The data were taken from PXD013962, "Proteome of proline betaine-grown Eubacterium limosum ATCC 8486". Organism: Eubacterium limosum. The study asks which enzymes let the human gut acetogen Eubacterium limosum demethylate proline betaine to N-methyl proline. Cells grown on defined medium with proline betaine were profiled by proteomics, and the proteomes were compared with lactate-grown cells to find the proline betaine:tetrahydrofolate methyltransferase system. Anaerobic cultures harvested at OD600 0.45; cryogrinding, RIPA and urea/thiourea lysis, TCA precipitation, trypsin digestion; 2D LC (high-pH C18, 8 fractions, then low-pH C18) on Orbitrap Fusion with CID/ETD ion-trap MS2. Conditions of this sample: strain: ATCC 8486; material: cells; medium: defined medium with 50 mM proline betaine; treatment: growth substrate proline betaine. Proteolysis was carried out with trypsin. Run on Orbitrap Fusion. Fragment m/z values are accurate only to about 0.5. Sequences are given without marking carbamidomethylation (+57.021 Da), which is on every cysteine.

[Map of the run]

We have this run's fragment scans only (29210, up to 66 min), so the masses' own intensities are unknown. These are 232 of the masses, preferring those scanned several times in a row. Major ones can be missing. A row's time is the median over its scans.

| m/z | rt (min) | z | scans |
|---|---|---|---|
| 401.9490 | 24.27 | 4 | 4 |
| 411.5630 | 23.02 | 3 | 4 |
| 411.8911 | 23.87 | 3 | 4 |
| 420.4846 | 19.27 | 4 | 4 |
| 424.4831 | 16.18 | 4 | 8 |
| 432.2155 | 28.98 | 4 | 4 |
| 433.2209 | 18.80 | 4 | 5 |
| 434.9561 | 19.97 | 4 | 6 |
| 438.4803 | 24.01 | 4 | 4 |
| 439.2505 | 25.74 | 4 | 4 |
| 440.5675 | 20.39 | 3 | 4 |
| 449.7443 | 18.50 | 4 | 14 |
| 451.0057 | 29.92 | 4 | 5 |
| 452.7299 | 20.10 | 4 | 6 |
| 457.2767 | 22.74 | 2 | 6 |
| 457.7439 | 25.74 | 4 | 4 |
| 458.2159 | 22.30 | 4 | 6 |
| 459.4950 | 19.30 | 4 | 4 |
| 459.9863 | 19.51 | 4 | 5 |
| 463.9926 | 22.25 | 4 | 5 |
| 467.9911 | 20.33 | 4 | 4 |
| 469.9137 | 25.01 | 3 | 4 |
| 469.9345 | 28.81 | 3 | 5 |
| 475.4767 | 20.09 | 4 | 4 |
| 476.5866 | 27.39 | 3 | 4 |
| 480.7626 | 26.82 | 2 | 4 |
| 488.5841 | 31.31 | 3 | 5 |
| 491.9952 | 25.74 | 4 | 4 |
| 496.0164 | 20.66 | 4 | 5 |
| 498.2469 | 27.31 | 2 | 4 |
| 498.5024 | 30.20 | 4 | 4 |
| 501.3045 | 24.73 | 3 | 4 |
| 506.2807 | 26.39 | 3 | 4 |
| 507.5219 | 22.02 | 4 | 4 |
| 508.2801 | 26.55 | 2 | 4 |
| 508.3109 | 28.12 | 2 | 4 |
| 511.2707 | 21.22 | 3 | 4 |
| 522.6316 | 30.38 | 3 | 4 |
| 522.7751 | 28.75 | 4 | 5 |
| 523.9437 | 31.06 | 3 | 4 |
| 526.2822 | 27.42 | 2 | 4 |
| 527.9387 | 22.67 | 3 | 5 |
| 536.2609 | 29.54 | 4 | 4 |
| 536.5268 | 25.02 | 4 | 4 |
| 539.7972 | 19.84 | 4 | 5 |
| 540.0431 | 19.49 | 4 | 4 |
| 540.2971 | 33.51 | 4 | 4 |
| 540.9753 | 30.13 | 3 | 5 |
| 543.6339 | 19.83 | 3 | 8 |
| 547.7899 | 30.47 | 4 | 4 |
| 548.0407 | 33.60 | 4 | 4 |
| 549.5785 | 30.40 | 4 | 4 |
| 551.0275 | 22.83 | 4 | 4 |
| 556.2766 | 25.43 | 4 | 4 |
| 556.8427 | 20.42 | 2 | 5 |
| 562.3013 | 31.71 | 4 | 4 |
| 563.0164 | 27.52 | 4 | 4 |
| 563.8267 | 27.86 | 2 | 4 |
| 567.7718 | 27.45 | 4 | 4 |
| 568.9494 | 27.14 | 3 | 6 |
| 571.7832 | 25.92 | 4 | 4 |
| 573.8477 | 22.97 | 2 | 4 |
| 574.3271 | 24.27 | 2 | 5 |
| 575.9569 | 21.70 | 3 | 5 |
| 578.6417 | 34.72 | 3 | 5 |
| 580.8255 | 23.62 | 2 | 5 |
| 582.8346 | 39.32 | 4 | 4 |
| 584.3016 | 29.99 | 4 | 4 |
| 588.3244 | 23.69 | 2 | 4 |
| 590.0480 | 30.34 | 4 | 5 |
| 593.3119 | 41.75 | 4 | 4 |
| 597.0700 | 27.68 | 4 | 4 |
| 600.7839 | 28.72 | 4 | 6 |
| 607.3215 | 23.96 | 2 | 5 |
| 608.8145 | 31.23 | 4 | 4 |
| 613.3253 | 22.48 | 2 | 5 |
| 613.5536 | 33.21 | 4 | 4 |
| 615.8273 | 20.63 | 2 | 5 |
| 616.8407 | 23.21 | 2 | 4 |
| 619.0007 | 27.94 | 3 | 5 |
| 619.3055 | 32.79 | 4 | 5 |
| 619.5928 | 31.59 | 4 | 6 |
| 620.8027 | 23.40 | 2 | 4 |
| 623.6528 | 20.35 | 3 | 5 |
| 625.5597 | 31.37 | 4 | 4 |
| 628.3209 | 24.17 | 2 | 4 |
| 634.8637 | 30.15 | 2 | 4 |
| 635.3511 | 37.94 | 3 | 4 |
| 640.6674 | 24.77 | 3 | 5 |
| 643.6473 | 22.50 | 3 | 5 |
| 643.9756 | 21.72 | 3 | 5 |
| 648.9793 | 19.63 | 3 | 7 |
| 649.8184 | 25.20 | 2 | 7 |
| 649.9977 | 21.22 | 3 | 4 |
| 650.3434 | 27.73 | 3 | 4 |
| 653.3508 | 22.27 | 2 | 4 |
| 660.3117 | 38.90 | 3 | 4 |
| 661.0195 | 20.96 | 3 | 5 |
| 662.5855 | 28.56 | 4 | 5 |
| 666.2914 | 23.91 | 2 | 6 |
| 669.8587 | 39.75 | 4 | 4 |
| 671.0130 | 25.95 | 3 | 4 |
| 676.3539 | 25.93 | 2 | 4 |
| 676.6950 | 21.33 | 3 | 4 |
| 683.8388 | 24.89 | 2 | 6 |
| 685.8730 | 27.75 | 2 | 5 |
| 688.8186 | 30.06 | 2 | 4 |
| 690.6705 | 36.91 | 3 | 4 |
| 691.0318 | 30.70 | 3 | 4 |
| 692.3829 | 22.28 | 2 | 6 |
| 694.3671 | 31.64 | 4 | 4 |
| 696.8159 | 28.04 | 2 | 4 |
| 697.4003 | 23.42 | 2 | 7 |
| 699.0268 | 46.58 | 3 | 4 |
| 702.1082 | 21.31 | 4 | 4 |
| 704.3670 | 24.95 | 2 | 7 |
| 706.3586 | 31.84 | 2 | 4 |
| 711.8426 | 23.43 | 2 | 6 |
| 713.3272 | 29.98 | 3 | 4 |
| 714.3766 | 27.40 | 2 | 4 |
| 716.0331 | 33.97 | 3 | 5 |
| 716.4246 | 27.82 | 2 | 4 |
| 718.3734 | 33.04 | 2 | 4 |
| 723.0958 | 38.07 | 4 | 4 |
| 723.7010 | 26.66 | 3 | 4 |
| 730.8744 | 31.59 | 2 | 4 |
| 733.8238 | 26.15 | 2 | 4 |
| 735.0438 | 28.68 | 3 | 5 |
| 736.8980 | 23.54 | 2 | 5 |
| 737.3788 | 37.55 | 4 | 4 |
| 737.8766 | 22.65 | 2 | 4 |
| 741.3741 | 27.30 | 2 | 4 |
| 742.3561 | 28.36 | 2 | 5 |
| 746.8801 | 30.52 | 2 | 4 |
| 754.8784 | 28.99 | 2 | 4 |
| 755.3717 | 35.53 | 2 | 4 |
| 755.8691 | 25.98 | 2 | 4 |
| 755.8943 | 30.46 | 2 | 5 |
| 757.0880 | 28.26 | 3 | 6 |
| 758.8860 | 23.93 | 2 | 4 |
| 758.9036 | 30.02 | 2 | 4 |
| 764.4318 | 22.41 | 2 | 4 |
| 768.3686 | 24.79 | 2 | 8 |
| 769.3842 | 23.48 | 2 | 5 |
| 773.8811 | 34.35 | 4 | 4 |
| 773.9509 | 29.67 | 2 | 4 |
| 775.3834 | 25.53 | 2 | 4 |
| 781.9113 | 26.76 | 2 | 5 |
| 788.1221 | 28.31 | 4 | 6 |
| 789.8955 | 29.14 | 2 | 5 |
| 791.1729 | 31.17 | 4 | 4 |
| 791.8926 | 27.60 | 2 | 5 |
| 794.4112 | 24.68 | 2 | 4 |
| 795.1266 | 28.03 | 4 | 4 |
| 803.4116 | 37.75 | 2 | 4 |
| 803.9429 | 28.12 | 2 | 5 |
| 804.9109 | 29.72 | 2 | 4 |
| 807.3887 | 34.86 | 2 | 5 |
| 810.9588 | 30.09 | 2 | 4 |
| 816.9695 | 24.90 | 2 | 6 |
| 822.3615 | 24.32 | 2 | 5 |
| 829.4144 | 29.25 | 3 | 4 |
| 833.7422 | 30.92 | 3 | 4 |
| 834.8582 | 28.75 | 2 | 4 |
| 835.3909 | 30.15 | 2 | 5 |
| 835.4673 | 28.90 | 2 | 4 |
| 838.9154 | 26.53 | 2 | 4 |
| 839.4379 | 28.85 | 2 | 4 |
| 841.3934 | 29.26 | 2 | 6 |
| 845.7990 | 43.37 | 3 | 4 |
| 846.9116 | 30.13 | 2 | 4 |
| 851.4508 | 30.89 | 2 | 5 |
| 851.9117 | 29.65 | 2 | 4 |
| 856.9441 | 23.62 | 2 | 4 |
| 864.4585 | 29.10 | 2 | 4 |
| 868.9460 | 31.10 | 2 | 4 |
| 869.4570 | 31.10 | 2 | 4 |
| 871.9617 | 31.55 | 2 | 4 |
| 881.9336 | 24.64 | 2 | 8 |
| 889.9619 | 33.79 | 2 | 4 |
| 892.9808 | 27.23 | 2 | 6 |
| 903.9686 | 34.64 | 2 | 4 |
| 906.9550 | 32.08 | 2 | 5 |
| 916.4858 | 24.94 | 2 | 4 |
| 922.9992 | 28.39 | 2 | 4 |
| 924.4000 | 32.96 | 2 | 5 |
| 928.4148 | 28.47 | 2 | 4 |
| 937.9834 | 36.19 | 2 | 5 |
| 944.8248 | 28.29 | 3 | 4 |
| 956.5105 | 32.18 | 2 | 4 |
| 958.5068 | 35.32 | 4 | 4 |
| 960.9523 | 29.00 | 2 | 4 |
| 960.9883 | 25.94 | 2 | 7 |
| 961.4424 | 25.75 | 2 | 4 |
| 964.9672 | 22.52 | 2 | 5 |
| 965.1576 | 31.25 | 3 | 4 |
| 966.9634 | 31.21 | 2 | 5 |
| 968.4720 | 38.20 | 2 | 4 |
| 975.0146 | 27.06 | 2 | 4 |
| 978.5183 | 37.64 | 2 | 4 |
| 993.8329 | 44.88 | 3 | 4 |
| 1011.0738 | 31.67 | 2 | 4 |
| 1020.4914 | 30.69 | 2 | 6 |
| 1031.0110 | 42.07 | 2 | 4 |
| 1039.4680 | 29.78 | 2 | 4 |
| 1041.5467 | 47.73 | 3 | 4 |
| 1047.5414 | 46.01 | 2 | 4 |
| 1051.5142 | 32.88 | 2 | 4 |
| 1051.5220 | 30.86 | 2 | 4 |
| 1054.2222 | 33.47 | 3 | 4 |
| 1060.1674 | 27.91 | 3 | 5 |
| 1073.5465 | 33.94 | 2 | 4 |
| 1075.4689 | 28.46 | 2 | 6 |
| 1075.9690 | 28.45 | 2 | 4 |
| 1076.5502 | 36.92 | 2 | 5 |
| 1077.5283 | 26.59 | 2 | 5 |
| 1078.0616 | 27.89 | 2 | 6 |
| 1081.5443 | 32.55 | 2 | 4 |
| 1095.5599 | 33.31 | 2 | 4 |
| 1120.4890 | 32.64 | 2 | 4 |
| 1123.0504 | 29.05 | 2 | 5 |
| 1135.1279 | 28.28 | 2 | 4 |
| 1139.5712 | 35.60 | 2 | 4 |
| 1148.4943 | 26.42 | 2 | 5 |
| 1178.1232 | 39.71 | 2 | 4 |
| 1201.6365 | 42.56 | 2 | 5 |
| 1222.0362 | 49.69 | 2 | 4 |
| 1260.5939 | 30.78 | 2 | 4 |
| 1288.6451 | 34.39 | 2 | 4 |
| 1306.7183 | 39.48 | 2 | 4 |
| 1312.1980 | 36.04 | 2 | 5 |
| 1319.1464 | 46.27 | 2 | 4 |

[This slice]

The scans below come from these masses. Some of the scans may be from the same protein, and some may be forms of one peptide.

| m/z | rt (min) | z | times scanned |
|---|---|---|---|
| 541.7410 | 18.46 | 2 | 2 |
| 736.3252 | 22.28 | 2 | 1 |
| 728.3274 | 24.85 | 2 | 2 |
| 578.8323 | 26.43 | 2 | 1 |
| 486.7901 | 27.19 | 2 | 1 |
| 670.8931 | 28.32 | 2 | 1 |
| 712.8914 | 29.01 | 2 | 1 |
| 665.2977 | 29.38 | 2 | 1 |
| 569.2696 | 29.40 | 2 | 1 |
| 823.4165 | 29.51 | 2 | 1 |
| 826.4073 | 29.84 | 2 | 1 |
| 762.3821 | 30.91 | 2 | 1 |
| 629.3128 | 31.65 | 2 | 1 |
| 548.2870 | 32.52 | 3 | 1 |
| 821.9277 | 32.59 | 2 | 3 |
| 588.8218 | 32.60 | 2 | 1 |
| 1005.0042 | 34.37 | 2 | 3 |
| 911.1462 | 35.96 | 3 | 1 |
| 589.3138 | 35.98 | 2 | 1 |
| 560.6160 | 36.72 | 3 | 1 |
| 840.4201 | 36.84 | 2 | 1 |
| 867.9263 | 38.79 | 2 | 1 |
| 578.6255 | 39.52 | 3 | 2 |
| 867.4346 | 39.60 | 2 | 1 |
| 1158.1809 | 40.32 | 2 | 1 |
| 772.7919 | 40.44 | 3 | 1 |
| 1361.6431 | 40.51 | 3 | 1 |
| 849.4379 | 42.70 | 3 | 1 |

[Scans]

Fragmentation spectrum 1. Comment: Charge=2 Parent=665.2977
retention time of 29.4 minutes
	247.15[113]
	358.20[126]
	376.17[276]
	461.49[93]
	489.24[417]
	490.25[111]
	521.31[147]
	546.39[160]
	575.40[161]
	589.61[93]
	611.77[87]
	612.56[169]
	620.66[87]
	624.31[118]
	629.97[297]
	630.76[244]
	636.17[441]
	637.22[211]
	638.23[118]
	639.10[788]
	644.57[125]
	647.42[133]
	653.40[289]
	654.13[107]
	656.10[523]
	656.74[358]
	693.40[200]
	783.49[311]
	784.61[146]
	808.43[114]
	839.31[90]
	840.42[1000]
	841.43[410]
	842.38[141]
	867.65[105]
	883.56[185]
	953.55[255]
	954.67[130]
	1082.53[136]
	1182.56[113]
Peak annotations:
ion	m/z
y4	521.31
y5	636.17
y6	783.49
y7	840.42
y8	953.55
y9	1082.53
b2	247.15
b3	376.17
b4	489.24
b5	546.39
b6	693.40
b7	808.43
b10	1182.56
b3-H2O	358.20
precursor-H2O^2+	656.10
precursor-NH3^2+	656.74
b4 M+1	490.25
y5 M+1	637.22
y6 M+1	784.61
y7 M+1	841.43
y8 M+1	954.67
Peptide call: MDELGFDTCLK with an M+1 precursor, 0.99
Protein: Pyrroline-5-carboxylate reductase (proC, A0AAC9QS26)

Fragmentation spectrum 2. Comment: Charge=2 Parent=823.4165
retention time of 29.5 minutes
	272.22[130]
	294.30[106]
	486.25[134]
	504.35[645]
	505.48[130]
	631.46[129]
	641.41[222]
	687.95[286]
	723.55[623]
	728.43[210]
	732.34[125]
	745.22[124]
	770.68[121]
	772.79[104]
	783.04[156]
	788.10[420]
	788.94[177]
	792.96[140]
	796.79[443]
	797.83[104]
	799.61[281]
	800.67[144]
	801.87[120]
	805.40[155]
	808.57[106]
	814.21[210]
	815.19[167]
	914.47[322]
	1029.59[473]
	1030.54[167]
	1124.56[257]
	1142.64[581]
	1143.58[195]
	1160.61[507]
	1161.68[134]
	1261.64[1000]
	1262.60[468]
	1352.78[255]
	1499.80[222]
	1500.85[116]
Peak annotations:
ion	m/z
y2	294.30
y4	504.35
y5	641.41
y6	728.43
y7	799.61
y8	914.47
y9	1029.59
y10	1160.61
y11	1261.64
y11^2+	631.46
y12^2+	687.95
y13^2+	723.55
b3	272.22
b5	486.25
b7	732.34
b11	1142.64
b13	1352.78
b14	1499.80
b11-H2O	1124.56
y4 M+1	505.48
y7 M+1	800.67
y9 M+1	1030.54
y10 M+1	1161.68
y11 M+1	1262.60
b14 M+1	1500.85
Peptide call: SLAITMDDASHPLFK, 0.99
Protein: Phosphatidylethanolamine-binding protein (B2M23_01995, A0AAC9QRS5)

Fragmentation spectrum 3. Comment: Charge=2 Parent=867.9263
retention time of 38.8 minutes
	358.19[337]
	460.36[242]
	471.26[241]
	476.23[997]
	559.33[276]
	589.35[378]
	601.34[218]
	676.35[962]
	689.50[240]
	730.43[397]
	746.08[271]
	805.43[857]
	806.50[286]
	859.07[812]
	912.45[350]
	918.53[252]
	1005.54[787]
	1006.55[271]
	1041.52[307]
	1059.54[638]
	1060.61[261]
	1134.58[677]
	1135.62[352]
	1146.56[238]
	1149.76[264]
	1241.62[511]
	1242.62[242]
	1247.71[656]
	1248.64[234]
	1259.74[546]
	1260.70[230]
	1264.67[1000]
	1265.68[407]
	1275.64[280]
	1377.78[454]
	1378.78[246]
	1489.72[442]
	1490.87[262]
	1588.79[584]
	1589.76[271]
Peak annotations:
ion	m/z
y4	476.23
y5	589.35
y6	676.35
y7	805.43
y8	918.53
y9	1005.54
y10	1134.58
y11	1247.71
b6	601.34
b7	730.43
b10	1059.54
b11	1146.56
b12	1259.74
b14	1489.72
b15	1588.79
b5-NH3	471.26
b9-H2O	912.45
b10-H2O	1041.52
b12-H2O	1241.62
precursor-H2O^2+	859.07
y7 M+1	806.50
y9 M+1	1006.55
b10 M+1	1060.61
y10 M+1	1135.62
b12-H2O M+1	1242.62
y11 M+1	1248.64
b12 M+1	1260.70
b14 M+1	1490.87
Peptide call: GAMDIIESIESLN[Deamidated]DVK, 0.90
Protein: NAD(P)H-dependent oxidoreductase subunit E (B2M23_19315, A0AAC9QXI3)

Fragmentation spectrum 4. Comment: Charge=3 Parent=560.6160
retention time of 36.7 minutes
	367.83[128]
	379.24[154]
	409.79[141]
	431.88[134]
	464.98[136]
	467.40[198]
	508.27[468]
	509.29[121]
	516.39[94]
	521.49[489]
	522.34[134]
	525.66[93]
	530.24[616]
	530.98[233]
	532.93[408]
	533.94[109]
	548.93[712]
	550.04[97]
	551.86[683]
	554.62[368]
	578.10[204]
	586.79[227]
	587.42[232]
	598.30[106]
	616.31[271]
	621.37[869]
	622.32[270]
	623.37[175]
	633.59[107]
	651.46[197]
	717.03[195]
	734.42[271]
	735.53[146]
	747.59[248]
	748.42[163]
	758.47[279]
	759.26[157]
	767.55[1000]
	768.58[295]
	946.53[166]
Peak annotations:
ion	m/z
y3	379.24
y4	508.27
y5	621.37
y6	734.42
y6^2+	367.83
y7^2+	431.88
y8^2+	467.40
y9^2+	532.93
b6	616.31
b8^2+	409.79
b9	946.53
b10^2+	530.24
b11^2+	586.79
b12^2+	651.46
b13^2+	717.03
b14^2+	767.55
b6-H2O	598.30
b9-H2O^2+	464.98
b10-H2O^2+	521.49
b14-H2O^2+	758.47
precursor-H2O^3+	554.62
y4 M+1	509.29
y5 M+1	622.32
y6 M+1	735.53
Peptide call: ANTETVMAQILEMTK, 0.99
Protein: NAD(P)H-dependent oxidoreductase subunit E (B2M23_19315, A0AAC9QXI3)

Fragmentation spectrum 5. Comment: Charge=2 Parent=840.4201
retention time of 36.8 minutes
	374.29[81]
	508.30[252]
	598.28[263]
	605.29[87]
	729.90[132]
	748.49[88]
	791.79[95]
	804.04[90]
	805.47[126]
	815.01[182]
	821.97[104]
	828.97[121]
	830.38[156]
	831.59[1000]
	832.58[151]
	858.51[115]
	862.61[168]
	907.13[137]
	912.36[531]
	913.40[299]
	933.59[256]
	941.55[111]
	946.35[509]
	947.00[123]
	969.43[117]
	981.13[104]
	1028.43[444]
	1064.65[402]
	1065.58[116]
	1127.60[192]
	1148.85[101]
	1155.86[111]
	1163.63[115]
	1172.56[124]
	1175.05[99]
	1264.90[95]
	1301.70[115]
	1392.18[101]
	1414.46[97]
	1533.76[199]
Peak annotations:
ion	m/z
y4	508.30
y7	862.61
y8	933.59
y9	1064.65
y10	1163.63
b9	946.35
b11	1172.56
b12	1301.70
b14	1533.76
b6-H2O	598.28
precursor-H2O^2+	831.59
y9 M+1	1065.58
Peptide call: ANTETVMAQILEMTK, 0.99
Protein: NAD(P)H-dependent oxidoreductase subunit E (B2M23_19315, A0AAC9QXI3)

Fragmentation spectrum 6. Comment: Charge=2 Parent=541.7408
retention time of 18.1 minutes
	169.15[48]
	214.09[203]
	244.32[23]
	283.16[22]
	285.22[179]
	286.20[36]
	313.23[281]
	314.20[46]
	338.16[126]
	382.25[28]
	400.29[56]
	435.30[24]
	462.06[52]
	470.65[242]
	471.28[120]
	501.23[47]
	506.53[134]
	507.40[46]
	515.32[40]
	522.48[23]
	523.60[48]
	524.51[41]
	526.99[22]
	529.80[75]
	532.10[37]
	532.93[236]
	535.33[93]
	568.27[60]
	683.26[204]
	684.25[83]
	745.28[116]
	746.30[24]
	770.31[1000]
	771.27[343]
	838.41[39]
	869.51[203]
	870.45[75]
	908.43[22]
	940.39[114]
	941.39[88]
Peak annotations:
ion	m/z
y2	338.16
y4	568.27
y5	683.26
y6	770.31
y7	869.51
y8	940.39
y8^2+	470.65
y9^2+	506.53
b3	214.09
b4	313.23
b5	400.29
b6	515.32
b8	745.28
b9	908.43
b5-H2O	382.25
a4	285.22
precursor-H2O^2+	532.93
y5 M+1	684.25
b8 M+1	746.30
y6 M+1	771.27
y7 M+1	870.45
Peptide call: AAAVSDDDYR, 0.99
Protein: Pyrroline-5-carboxylate reductase (proC, A0AAC9QS26)

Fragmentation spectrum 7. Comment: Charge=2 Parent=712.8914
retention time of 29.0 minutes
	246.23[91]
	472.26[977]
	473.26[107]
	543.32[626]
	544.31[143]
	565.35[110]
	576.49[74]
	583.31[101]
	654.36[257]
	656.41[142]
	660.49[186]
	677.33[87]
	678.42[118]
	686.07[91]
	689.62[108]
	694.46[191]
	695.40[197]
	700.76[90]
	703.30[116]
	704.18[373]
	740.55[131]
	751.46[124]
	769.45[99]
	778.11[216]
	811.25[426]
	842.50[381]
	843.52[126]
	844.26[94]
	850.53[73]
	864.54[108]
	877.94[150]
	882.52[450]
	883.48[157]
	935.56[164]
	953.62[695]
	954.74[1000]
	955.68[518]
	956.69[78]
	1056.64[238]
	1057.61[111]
Peak annotations:
ion	m/z
y2	246.23
y4	472.26
y5	543.32
y6	656.41
y8	842.50
y10	1056.64
b6	583.31
b8	769.45
b9	882.52
b10	953.62
y7-H2O	695.40
y11-H2O^2+	576.49
b6-H2O	565.35
b7-H2O	694.46
b8-H2O	751.46
b9-H2O	864.54
b10-H2O	935.56
precursor-H2O^2+	704.18
y4 M+1	473.26
y5 M+1	544.31
y8 M+1	843.52
b9 M+1	883.48
y10 M+1	1057.61
Peptide call: SPALTLEGIAPEAR, 0.99
Protein: Phosphatidylethanolamine-binding protein (B2M23_01995, A0AAC9QRS5)

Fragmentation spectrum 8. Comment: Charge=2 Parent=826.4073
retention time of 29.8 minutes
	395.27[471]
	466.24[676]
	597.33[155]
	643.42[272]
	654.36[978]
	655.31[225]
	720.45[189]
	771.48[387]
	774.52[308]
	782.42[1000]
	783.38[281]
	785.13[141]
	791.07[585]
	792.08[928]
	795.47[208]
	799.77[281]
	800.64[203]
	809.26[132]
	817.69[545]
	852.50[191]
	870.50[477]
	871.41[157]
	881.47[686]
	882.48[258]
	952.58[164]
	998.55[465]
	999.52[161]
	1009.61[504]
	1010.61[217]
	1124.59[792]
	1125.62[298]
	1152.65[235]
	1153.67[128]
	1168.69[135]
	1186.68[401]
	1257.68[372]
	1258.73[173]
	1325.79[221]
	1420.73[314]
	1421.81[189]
Peak annotations:
ion	m/z
y3	395.27
y4	466.24
y5	597.33
y6	654.36
y7	782.42
y8	881.47
y9	952.58
y10	1009.61
y11	1124.59
y14^2+	720.45
b6	643.42
b8	771.48
b9	870.50
b10	998.55
b12	1186.68
b13	1257.68
b14	1420.73
b9-H2O	852.50
b12-H2O	1168.69
precursor-H2O^2+	817.69
y6 M+1	655.31
y7 M+1	783.38
b9 M+1	871.41
y8 M+1	882.48
b10 M+1	999.52
y10 M+1	1010.61
y11 M+1	1125.62
b13 M+1	1258.73
b14 M+1	1421.81
Peptide call: IVDSLDGAVQGMAYGR, 0.99
Protein: Phosphatidylethanolamine-binding protein (B2M23_01995, A0AAC9QRS5)

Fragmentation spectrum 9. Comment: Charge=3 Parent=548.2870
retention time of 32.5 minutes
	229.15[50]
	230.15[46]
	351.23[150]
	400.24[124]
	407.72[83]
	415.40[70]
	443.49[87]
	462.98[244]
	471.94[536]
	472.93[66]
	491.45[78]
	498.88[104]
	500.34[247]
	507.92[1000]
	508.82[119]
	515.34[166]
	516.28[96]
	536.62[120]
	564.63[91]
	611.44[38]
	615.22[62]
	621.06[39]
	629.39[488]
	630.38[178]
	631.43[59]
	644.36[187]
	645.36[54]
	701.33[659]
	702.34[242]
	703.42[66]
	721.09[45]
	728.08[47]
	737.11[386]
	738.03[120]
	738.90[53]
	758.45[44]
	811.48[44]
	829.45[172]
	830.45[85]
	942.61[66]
Peak annotations:
ion	m/z
y3	400.24
y4	515.34
y5	644.36
y6	701.33
y6^2+	351.23
y7^2+	407.72
y8^2+	443.49
y9^2+	507.92
y11^2+	621.06
y13^2+	737.11
b6	629.39
b7	758.45
b8	829.45
b8^2+	415.40
b9	942.61
b9^2+	471.94
b10^2+	500.34
y9-H2O^2+	498.88
b6-H2O	611.44
b8-H2O	811.48
b9-H2O^2+	462.98
b10-H2O^2+	491.45
y10^2+ or b11^2+	564.63
b6 M+1	630.38
y5 M+1	645.36
y6 M+1	702.34
b8 M+1	830.45
Peptide call: AVTMLIEAIGEDPQR, 0.99
Protein: GTP cyclohydrolase 1 (folE, A0AAC9QUA1)

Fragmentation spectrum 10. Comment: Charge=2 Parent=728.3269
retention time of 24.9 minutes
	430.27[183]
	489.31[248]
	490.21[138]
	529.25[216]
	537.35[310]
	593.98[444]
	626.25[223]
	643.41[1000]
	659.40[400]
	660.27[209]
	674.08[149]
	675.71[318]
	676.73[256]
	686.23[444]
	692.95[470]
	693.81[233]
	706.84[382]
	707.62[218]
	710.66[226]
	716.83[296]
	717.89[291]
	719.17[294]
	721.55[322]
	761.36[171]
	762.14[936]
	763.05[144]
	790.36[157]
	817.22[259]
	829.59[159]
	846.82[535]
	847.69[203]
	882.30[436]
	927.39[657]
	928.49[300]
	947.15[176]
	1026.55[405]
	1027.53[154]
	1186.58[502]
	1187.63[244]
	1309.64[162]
Peak annotations:
ion	m/z
y4	537.35
y7	927.39
y8	1026.55
y9	1186.58
y9^2+	593.98
y10^2+	643.41
b4	430.27
b5	529.25
b7	790.36
b11	1309.64
precursor-H2O^2+	719.17
y7 M+1	928.49
y8 M+1	1027.53
y9 M+1	1187.63
Peptide call: VAVCVCTECVMK, 0.99
Protein: NAD(P)H-dependent oxidoreductase subunit E (B2M23_19315, A0AAC9QXI3)

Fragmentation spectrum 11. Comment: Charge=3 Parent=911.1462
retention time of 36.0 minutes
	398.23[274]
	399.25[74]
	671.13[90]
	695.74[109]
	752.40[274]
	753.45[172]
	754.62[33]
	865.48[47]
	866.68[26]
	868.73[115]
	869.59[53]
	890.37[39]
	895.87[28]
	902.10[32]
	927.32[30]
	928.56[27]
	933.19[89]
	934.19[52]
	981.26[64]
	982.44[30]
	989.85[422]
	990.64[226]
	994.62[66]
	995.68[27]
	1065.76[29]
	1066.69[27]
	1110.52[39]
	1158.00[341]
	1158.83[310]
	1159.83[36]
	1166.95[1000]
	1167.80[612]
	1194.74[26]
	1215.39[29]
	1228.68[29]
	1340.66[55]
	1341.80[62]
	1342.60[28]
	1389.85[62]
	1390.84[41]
Peak annotations:
ion	m/z
y4	398.23
y8	752.40
y9	865.48
y10	994.62
y14	1389.85
y14^2+	695.74
y17^2+	902.10
b7	927.32
b10	1340.66
b10^2+	671.13
b14^2+	868.73
b15^2+	933.19
b16^2+	989.85
b19^2+	1110.52
b20^2+	1166.95
b21^2+	1215.39
b20-H2O^2+ or b20-NH3^2+	1158.00
y4 M+1	399.25
y8 M+1	753.45
y9 M+1	866.68
y10 M+1	995.68
y14 M+1	1390.84
Peptide call: NYNHWVIWNLPVQAEIPGSIPPGK with an M+2 precursor, 0.80; anything else, 0.20
Protein: Phosphatidylethanolamine-binding protein (B2M23_01995, A0AAC9QRS5), if the peptide is right

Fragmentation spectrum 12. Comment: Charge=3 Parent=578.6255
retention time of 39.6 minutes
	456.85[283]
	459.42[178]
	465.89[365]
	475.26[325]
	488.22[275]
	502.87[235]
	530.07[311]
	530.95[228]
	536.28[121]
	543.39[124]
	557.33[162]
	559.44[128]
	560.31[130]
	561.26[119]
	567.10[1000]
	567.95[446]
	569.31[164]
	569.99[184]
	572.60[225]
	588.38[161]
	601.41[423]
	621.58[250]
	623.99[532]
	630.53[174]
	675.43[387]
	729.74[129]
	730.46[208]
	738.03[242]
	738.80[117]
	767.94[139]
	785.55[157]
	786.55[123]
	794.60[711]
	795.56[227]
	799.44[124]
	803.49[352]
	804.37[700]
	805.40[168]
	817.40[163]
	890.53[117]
Peak annotations:
ion	m/z
y4	475.26
y5	588.38
y6	675.43
y7	804.37
y8^2+	459.42
y9^2+	502.87
y10^2+	567.10
y11^2+	623.99
y13^2+	738.03
y14^2+	803.49
b5	488.22
b6	601.41
b7	730.46
b8	817.40
b9^2+	465.89
b12^2+	630.53
b15^2+	794.60
y7 M+1	805.40
Peptide call: GAMDIIESIESLNDVK, 0.99
Protein: NAD(P)H-dependent oxidoreductase subunit E (B2M23_19315, A0AAC9QXI3)

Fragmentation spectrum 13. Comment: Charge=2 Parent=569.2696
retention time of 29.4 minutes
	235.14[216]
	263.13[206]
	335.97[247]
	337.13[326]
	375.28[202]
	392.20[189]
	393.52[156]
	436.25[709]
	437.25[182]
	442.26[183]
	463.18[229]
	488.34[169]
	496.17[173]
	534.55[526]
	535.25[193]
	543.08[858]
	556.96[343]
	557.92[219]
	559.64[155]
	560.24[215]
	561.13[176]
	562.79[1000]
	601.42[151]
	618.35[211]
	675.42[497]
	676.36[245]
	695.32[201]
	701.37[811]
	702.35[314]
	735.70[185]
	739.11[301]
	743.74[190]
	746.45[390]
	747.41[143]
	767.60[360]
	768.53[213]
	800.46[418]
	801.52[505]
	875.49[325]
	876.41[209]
Peak annotations:
ion	m/z
y3	375.28
y5	618.35
y6	675.42
y7	746.45
y8	875.49
b2	263.13
b3	392.20
b4	463.18
b8	876.41
a2	235.14
precursor-H2O^2+	560.24
y6 M+1	676.36
y7 M+1	747.41
Peptide call: DFEAGGWISR, 0.99
Protein: Phosphatidylethanolamine-binding protein (B2M23_01995, A0AAC9QRS5)

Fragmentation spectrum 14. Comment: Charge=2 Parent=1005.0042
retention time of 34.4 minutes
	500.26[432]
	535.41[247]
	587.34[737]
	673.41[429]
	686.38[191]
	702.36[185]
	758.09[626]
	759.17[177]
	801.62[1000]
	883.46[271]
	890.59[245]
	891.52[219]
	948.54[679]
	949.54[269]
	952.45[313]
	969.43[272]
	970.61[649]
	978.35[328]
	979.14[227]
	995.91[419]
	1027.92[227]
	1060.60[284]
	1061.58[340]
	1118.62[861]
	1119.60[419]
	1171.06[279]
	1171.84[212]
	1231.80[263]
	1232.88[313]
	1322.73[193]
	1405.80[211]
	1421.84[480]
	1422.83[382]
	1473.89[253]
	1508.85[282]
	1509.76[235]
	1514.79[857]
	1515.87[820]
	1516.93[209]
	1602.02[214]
Peak annotations:
ion	m/z
y4	500.26
y5	587.34
y6	686.38
y8	948.54
y9	1061.58
y10	1118.62
y11	1231.80
y14	1514.79
y14^2+	758.09
y15	1602.02
b9	890.59
b11	1060.60
b13	1322.73
b14	1421.84
b15	1508.85
y7 or y15^2+	801.62
precursor-H2O^2+	995.91
y8 M+1	949.54
y10 M+1	1119.60
b14 M+1	1422.83
b15 M+1	1509.76
y14 M+1	1515.87
Peptide call: SGVYSPGEIGIFDVSPEVR with an M+1 precursor, 0.99
Protein: Pyrroline-5-carboxylate reductase (proC, A0AAC9QS26)

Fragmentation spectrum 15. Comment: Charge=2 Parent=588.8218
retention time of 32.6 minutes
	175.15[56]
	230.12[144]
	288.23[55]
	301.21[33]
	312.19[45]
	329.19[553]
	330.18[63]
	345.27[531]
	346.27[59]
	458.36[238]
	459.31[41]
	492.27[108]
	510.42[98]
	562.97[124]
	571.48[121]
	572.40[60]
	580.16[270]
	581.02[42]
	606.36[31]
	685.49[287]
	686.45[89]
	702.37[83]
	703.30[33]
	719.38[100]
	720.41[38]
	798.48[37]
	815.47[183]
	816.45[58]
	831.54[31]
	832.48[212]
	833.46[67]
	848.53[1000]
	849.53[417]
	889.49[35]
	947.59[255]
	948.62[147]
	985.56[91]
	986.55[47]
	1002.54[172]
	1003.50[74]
Peak annotations:
ion	m/z
y1	175.15
y2	288.23
y3	345.27
y4	458.36
y5	571.48
y6	685.49
y7	848.53
y8	947.59
b2	230.12
b3	329.19
b4	492.27
b5	606.36
b6	719.38
b7	832.48
b8	889.49
b9	1002.54
y7-NH3	831.54
b3-NH3	312.19
b6-NH3	702.37
b7-NH3	815.47
b9-NH3	985.56
a3	301.21
precursor-H2O^2+	580.16
y4 M+1	459.31
y5 M+1	572.40
y6 M+1	686.45
b6-NH3 M+1	703.30
b6 M+1	720.41
b7-NH3 M+1	816.45
b7 M+1	833.46
y7 M+1	849.53
y8 M+1	948.62
b9-NH3 M+1	986.55
b9 M+1	1003.50
Peptide call: NDVYNLLGIR, 0.99
Protein: GTP cyclohydrolase 1 (folE, A0AAC9QUA1)

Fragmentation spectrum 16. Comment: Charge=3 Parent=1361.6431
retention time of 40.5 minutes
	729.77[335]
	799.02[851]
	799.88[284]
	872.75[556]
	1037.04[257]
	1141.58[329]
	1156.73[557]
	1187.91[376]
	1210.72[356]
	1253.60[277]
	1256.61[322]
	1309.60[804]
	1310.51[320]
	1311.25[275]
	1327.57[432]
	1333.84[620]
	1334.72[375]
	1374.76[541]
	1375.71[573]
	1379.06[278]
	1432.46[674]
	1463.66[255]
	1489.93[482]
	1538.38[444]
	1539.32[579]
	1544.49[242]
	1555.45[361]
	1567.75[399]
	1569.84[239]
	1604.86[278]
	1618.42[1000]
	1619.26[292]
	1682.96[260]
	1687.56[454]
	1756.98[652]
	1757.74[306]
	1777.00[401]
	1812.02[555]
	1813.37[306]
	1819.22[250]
Peak annotations: nothing assigned
Peptide call: no reliable match

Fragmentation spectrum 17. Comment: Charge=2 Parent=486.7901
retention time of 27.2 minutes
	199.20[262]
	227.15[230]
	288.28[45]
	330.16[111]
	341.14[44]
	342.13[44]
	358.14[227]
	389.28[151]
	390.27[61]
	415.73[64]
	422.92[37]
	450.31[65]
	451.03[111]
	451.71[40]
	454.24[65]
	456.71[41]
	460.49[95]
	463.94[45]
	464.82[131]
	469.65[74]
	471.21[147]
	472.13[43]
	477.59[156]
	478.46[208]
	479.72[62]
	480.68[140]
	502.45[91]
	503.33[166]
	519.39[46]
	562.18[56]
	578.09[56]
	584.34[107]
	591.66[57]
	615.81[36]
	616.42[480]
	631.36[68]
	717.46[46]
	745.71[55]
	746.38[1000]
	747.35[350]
Peak annotations:
ion	m/z
y2	288.28
y3	389.28
y4	502.45
y5	631.36
y6	746.38
b2	227.15
b4	471.21
b5	584.34
a2	199.20
precursor-H2O^2+	477.59
b4 M+1	472.13
y6 M+1	747.35
Peptide call: LIDEITLR, 0.99
Protein: Epoxyqueuosine reductase (queG_3, A0A6N3G9L8)

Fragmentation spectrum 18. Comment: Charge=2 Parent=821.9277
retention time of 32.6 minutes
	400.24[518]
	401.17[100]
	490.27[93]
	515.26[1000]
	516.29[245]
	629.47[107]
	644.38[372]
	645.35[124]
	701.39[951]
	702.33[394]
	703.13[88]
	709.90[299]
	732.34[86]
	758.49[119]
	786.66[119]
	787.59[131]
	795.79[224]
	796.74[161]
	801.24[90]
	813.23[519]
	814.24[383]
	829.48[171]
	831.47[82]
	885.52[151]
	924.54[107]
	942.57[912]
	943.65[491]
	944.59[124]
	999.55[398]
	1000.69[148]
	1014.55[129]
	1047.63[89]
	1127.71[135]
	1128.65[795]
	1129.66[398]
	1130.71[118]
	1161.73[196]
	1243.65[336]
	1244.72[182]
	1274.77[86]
Same neutral mass as scan 9, at another charge and at about the same time. Shared peaks include that scan's b6, b7, b8, b9, y3, y4, y5 and y6.
Peak annotations:
ion	m/z
y3	400.24
y4	515.26
y5	644.38
y6	701.39
y8	885.52
y9	1014.55
y10	1127.71
y14^2+	786.66
b5	516.29
b6	629.47
b7	758.49
b8	829.48
b9	942.57
b10	999.55
b11	1128.65
b12	1243.65
b9-H2O	924.54
precursor-H2O^2+	813.23
y3 M+1	401.17
y5 M+1	645.35
y6 M+1	702.33
b9 M+1	943.65
b10 M+1	1000.69
b11 M+1	1129.66
b12 M+1	1244.72
Peptide call: AVTMLIEAIGEDPQR, 0.99
Protein: GTP cyclohydrolase 1 (folE, A0AAC9QUA1)

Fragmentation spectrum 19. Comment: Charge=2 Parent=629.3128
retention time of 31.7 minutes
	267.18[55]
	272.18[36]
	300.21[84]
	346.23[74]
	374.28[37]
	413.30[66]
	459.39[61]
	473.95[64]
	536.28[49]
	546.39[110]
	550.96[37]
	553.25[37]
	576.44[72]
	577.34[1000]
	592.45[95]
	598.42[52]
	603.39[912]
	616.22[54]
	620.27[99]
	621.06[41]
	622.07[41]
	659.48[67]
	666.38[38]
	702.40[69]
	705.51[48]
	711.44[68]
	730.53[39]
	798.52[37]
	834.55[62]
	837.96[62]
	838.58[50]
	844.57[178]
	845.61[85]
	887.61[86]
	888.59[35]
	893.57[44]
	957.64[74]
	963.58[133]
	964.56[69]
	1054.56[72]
Peak annotations:
ion	m/z
y4	374.28
y6	592.45
y7	705.51
y8	834.55
y9	963.58
b4	553.25
b5	666.38
b9	1054.56
y3-NH3	300.21
a2	267.18
precursor-H2O^2+	620.27
y9 M+1	964.56
Peptide call: MYEEIFAGIGK, 0.90
Protein: GTP cyclohydrolase 1 (folE, A0AAC9QUA1)

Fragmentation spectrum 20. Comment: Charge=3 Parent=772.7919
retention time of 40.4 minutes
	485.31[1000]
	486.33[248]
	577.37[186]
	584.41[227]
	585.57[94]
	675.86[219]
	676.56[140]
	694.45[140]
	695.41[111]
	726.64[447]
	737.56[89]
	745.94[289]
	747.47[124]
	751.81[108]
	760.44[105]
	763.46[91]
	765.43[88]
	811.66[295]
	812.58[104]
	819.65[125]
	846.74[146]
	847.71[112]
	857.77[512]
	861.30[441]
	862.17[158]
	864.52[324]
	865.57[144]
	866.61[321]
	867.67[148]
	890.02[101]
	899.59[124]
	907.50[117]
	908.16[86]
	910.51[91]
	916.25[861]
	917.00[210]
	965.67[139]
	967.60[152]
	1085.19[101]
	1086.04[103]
Peak annotations:
ion	m/z
y4	485.31
y5	584.41
y8	899.59
y12^2+	675.86
y13^2+	726.64
y15^2+	811.66
y16^2+	861.30
y17^2+	910.51
b7	694.45
b8	765.43
b9	864.52
b10	965.67
b17^2+	866.61
b18^2+	916.25
b6-H2O	577.37
b8-H2O	747.47
b17-H2O^2+	857.77
y4 M+1	486.33
y5 M+1	585.57
b9 M+1	865.57
Peptide call: EAPVVVVAVTPQIIDSIVPQIK with an M+1 precursor, 0.90
Protein: Pyrroline-5-carboxylate reductase (proC, A0AAC9QS26)

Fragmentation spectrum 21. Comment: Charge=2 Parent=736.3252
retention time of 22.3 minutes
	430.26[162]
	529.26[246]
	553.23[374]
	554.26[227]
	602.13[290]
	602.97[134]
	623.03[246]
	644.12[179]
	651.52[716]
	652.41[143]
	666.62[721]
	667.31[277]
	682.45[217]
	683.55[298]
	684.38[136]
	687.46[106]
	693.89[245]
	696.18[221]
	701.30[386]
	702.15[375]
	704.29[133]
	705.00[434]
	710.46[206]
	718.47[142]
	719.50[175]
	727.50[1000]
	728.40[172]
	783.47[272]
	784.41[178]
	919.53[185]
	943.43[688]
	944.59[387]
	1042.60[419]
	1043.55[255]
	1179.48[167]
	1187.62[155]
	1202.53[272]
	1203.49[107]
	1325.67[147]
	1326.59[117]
Relative to scan 10, this peptide measures about 16.00 Da heavier. Recurring here: scan 10's b4 and b5. Shifted by that mass: that scan's b11 to 1325.67, y4 to 553.23, y7 to 943.43, y8 to 1042.60, y9 to 1202.53.
Peak annotations:
ion	m/z
y4	553.23
y5	682.45
y6	783.47
y7	943.43
y8	1042.60
y9	1202.53
y9^2+	602.13
y10^2+	651.52
b4	430.26
b5	529.26
b8	919.53
b11	1325.67
precursor-H2O^2+	727.50
y6 M+1	784.41
y7 M+1	944.59
y8 M+1	1043.55
y9 M+1	1203.49
b11 M+1	1326.59
Peptide call: VAVCVCTECVM[Oxidation]K, 0.99
Protein: NAD(P)H-dependent oxidoreductase subunit E (B2M23_19315, A0AAC9QXI3)

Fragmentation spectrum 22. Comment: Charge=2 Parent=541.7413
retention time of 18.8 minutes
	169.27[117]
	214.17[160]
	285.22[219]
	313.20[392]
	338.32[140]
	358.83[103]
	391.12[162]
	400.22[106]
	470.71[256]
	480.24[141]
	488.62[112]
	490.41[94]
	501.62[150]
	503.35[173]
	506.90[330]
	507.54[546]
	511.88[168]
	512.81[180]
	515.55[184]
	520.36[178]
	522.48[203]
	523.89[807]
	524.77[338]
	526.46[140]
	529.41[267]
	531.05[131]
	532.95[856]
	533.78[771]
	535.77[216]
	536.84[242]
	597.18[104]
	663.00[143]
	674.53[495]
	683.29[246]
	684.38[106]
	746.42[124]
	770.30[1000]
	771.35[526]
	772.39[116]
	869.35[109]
The same precursor as scan 6. Recurring here: that scan's b3, b4, b5, y2, y5, y6, y7 and y8^2+.
Peak annotations:
ion	m/z
y2	338.32
y5	683.29
y6	770.30
y7	869.35
y8^2+	470.71
b3	214.17
b4	313.20
b5	400.22
a4	285.22
precursor-H2O^2+	532.95
y5 M+1	684.38
y6 M+1	771.35
Peptide call: AAAVSDDDYR, 0.99
Protein: Pyrroline-5-carboxylate reductase (proC, A0AAC9QS26)

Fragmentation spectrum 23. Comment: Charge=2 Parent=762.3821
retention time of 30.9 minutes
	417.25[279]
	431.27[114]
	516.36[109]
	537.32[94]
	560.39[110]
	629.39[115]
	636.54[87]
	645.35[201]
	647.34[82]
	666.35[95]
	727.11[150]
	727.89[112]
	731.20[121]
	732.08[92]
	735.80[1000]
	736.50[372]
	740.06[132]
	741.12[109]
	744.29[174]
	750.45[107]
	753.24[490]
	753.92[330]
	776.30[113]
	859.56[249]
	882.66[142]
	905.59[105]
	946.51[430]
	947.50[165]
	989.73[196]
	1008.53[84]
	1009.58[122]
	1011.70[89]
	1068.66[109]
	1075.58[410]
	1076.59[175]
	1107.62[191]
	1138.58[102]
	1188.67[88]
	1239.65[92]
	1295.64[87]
Peak annotations:
ion	m/z
y3	417.25
y4	516.36
y5	629.39
y7	859.56
y8	946.51
y9	1075.58
y10	1188.67
y11^2+	645.35
b9	1008.53
b10	1107.62
y11-H2O^2+	636.54
b4-H2O	431.27
b5-H2O	560.39
b6-H2O	647.34
precursor-H2O^2+	753.24
y8 M+1	947.50
y9 M+1	1076.59
Peptide call: SFTIESN[Deamidated]DLVIER, 0.99
Protein: GTP cyclohydrolase 1 (folE, A0AAC9QUA1)

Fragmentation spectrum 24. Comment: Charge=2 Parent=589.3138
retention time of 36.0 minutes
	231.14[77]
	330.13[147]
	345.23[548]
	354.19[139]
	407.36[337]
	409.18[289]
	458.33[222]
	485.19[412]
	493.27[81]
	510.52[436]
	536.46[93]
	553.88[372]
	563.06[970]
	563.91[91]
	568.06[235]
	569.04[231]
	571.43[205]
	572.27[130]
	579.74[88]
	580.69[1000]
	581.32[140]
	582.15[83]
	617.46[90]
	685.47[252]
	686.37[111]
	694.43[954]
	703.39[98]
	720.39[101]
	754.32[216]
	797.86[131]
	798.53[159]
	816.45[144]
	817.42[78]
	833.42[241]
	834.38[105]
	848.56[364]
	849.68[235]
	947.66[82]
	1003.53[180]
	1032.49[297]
Against scan 15, this peptide measures about 0.98 Da heavier. Shared peaks include scan 15's y3, y4, y5, y6, y7 and y8.
Peak annotations:
ion	m/z
y3	345.23
y4	458.33
y5	571.43
y6	685.47
y7	848.56
y8	947.66
b2	231.14
b3	330.13
b4	493.27
b6	720.39
b7	833.42
b9	1003.53
b6-NH3	703.39
b7-NH3	816.45
precursor-H2O^2+	580.69
y6 M+1	686.37
b7-NH3 M+1	817.42
b7 M+1	834.38
y7 M+1	849.68
Peptide call: N[Deamidated]DVYNLLGIR, 0.90
Protein: GTP cyclohydrolase 1 (folE, A0AAC9QUA1)

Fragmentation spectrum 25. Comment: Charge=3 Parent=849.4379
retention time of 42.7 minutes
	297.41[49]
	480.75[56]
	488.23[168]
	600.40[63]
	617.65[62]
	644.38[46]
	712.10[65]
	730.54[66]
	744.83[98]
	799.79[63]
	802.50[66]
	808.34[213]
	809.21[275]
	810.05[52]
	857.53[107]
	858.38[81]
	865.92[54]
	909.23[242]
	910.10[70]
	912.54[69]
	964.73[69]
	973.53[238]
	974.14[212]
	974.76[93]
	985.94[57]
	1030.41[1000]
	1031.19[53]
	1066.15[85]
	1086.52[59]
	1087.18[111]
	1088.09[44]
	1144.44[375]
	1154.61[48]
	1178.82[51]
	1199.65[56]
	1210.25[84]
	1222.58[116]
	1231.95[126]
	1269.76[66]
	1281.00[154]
Against scan 12, this peptide measures about 812.44 Da heavier. The peaks in common include scan 12's b5 and b7. Moved by the same mass, divided by the ion's charge: that scan's y9^2+ to 909.23 (y16^2+ here), y10^2+ to 973.53 (y17^2+ here), y11^2+ to 1030.41 (y18^2+ here), y13^2+ to 1144.44 (y20^2+ here).
Peak annotations:
ion	m/z
y11^2+	644.38
y14^2+	809.21
y16^2+	909.23
y17^2+	973.53
y18^2+	1030.41
y20^2+	1144.44
b5	488.23
b7	730.54
y11-H2O	1269.76
y17-H2O^2+	964.73
b9-H2O	912.54
b14^2+ or y13^2+	744.83
Peptide call: GAMDIIESIESLNDVKDVLELSR, 0.99
Protein: NAD(P)H-dependent oxidoreductase subunit E (B2M23_19315, A0AAC9QXI3)

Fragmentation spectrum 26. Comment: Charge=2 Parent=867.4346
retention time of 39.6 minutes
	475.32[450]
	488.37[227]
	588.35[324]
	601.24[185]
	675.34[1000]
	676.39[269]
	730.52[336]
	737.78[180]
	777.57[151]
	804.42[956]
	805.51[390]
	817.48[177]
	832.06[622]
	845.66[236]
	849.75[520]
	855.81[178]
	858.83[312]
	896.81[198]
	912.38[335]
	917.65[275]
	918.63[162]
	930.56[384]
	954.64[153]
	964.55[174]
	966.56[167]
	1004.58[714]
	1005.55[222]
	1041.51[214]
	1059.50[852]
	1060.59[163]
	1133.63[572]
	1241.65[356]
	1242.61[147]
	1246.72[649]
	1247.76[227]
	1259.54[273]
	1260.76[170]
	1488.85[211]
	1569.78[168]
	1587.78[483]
The same neutral mass as scan 12, in a different charge state and at about the same time. Recurring here: that scan's b5, b6, b7, b8, y4, y5, y6 and y7.
Peak annotations:
ion	m/z
y4	475.32
y5	588.35
y6	675.34
y7	804.42
y8	917.65
y9	1004.58
y10	1133.63
y11	1246.72
b5	488.37
b6	601.24
b7	730.52
b8	817.48
b9	930.56
b10	1059.50
b12	1259.54
b14	1488.85
b15	1587.78
b10-H2O	1041.51
b12-H2O	1241.65
b15-H2O	1569.78
precursor-H2O^2+	858.83
y6 M+1	676.39
y7 M+1	805.51
y8 M+1	918.63
y9 M+1	1005.55
b10 M+1	1060.59
b12-H2O M+1	1242.61
y11 M+1	1247.76
Peptide call: GAMDIIESIESLNDVK, 0.99
Protein: NAD(P)H-dependent oxidoreductase subunit E (B2M23_19315, A0AAC9QXI3)

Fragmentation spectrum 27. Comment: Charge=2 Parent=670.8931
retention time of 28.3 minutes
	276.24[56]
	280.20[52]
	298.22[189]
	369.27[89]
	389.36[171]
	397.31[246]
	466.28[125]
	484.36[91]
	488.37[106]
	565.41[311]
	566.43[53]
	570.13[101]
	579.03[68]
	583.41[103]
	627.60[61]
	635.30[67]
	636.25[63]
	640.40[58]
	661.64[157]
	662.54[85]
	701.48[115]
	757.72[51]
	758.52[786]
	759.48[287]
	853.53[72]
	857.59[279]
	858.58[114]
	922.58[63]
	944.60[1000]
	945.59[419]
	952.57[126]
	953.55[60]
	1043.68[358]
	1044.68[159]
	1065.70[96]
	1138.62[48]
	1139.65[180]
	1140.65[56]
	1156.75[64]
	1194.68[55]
Peak annotations:
ion	m/z
y2	276.24
y3	389.36
y4	488.37
y6	701.48
y7	758.52
y8	857.59
y9	944.60
y10	1043.68
y11	1156.75
y11^2+	579.03
y12^2+	627.60
b3	298.22
b4	397.31
b5	484.36
b6	583.41
b7	640.40
b9	853.53
b10	952.57
b11	1065.70
b12	1194.68
y11-H2O	1138.62
y11-NH3	1139.65
y11-H2O^2+	570.13
b3-H2O	280.20
b5-H2O	466.28
b6-H2O	565.41
a4	369.27
y7 M+1	759.48
y8 M+1	858.58
y9 M+1	945.59
b10 M+1	953.55
y10 M+1	1044.68
y11-NH3 M+1	1140.65
Peptide call: SPIVSVGNVVIEK, 0.99
Protein: NAD(P)H-dependent oxidoreductase subunit E (B2M23_19315, A0AAC9QXI3)

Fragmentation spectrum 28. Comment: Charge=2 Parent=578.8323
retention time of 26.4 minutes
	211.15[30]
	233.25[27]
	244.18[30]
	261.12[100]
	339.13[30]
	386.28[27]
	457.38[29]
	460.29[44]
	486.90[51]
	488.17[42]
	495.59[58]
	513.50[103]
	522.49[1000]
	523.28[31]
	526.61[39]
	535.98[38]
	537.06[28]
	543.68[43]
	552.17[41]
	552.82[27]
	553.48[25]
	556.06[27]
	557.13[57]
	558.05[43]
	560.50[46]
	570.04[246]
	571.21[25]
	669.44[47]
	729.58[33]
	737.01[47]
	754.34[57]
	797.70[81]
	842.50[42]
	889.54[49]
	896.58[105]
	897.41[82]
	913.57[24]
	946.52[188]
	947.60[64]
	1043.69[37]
Peak annotations:
ion	m/z
y9	889.54
y10	946.52
y11	1043.69
y11^2+	522.49
b2	211.15
y2-H2O	244.18
y11-H2O^2+	513.50
precursor-H2O^2+	570.04
y10 M+1	947.60
Peptide call: LPGGTTLAALDK, 0.90
Protein: Pyrroline-5-carboxylate reductase (proC, A0AAC9QS26)

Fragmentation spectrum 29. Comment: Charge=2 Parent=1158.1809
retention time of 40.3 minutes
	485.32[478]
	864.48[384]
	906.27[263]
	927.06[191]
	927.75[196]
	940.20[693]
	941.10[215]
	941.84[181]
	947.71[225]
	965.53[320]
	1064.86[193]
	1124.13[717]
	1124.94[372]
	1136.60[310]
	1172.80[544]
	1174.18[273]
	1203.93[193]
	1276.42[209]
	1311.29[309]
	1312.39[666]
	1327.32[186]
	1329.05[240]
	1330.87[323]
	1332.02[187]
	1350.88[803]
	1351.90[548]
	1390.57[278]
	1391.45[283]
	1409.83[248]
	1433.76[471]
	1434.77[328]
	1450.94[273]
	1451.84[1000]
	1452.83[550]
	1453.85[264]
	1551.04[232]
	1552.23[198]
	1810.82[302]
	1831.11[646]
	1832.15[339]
Peak annotations:
ion	m/z
y4	485.32
y12	1350.88
y13	1451.84
y14	1551.04
b9	864.48
b10	965.53
b18	1831.11
y12 M+1	1351.90
y13 M+1	1452.83
y14 M+1	1552.23
b18 M+1	1832.15
Peptide call: EAPVVVVAVTPQIIDSIVPQIK, 0.60; anything else, 0.40
Protein: Pyrroline-5-carboxylate reductase (proC, A0AAC9QS26), if the peptide is right

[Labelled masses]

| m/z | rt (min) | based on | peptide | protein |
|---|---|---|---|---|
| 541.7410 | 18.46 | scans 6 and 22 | AAAVSDDDYR | proC |
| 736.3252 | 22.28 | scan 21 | VAVCVCTECVM[Oxidation]K | NAD(P)H-dependent oxidoreductase subunit E (A0AAC9QXI3) |
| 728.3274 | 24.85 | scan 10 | VAVCVCTECVMK | NAD(P)H-dependent oxidoreductase subunit E (A0AAC9QXI3) |
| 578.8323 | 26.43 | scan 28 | LPGGTTLAALDK | proC |
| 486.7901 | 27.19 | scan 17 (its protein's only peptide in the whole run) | LIDEITLR | Epoxyqueuosine reductase (A0A6N3G9L8) (rests on one peptide) |
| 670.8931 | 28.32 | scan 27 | SPIVSVGNVVIEK | NAD(P)H-dependent oxidoreductase subunit E (A0AAC9QXI3) |
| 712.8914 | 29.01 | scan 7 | SPALTLEGIAPEAR | Phosphatidylethanolamine-binding protein (A0AAC9QRS5) |
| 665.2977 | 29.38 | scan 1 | MDELGFDTCLK with an M+1 precursor | proC |
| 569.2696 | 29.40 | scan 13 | DFEAGGWISR | Phosphatidylethanolamine-binding protein (A0AAC9QRS5) |
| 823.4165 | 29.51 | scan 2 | SLAITMDDASHPLFK | Phosphatidylethanolamine-binding protein (A0AAC9QRS5) |
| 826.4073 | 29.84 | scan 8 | IVDSLDGAVQGMAYGR | Phosphatidylethanolamine-binding protein (A0AAC9QRS5) |
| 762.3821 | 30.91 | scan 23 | SFTIESN[Deamidated]DLVIER | folE |
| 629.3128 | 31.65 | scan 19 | MYEEIFAGIGK | folE |
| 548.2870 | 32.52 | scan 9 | AVTMLIEAIGEDPQR | folE |
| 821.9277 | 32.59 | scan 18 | AVTMLIEAIGEDPQR | folE |
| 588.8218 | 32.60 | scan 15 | NDVYNLLGIR | folE |
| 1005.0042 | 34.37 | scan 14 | SGVYSPGEIGIFDVSPEVR with an M+1 precursor | proC |
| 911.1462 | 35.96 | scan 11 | NYNHWVIWNLPVQAEIPGSIPPGK with an M+2 precursor (uncertain) | Phosphatidylethanolamine-binding protein (A0AAC9QRS5), if the peptide is right |
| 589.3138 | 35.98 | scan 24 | N[Deamidated]DVYNLLGIR | folE |
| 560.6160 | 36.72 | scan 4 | ANTETVMAQILEMTK | NAD(P)H-dependent oxidoreductase subunit E (A0AAC9QXI3) |
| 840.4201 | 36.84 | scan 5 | ANTETVMAQILEMTK | NAD(P)H-dependent oxidoreductase subunit E (A0AAC9QXI3) |
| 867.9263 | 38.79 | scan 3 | GAMDIIESIESLN[Deamidated]DVK | NAD(P)H-dependent oxidoreductase subunit E (A0AAC9QXI3) |
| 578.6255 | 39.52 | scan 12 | GAMDIIESIESLNDVK | NAD(P)H-dependent oxidoreductase subunit E (A0AAC9QXI3) |
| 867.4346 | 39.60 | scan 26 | GAMDIIESIESLNDVK | NAD(P)H-dependent oxidoreductase subunit E (A0AAC9QXI3) |
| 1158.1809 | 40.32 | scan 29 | EAPVVVVAVTPQIIDSIVPQIK (uncertain) | proC, if the peptide is right |
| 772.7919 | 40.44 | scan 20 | EAPVVVVAVTPQIIDSIVPQIK with an M+1 precursor | proC |
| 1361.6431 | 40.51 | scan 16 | unlabelled | - |
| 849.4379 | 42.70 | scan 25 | GAMDIIESIESLNDVKDVLELSR | NAD(P)H-dependent oxidoreductase subunit E (A0AAC9QXI3) |

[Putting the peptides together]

- Scans 1, 6, 14, 20, 22 and 28: 5 peptides of Pyrroline-5-carboxylate reductase (proC, A0AAC9QS26). These scans cover residues 24-42, 62-83, 135-144 and 230-252 of its 268 residues. Scan 29 may belong here too.
- Scans 2, 7, 8 and 13: 4 peptides of Phosphatidylethanolamine-binding protein (B2M23_01995, A0AAC9QRS5). These scans cover residues 10-19, 29-57 and 82-97 of its 159 residues. Scan 11 may belong here too.
- Scans 3, 4, 5, 10, 12, 21, 25, 26 and 27: 5 peptides of NAD(P)H-dependent oxidoreductase subunit E (B2M23_19315, A0AAC9QXI3). These scans cover residues 6-40 and 59-86 of its 86 residues.
- Scans 9, 15, 18, 19, 23 and 24: 4 peptides of GTP cyclohydrolase 1 (folE, A0AAC9QUA1). These scans cover residues 9-23, 36-46, 55-67 and 176-185 of its 186 residues.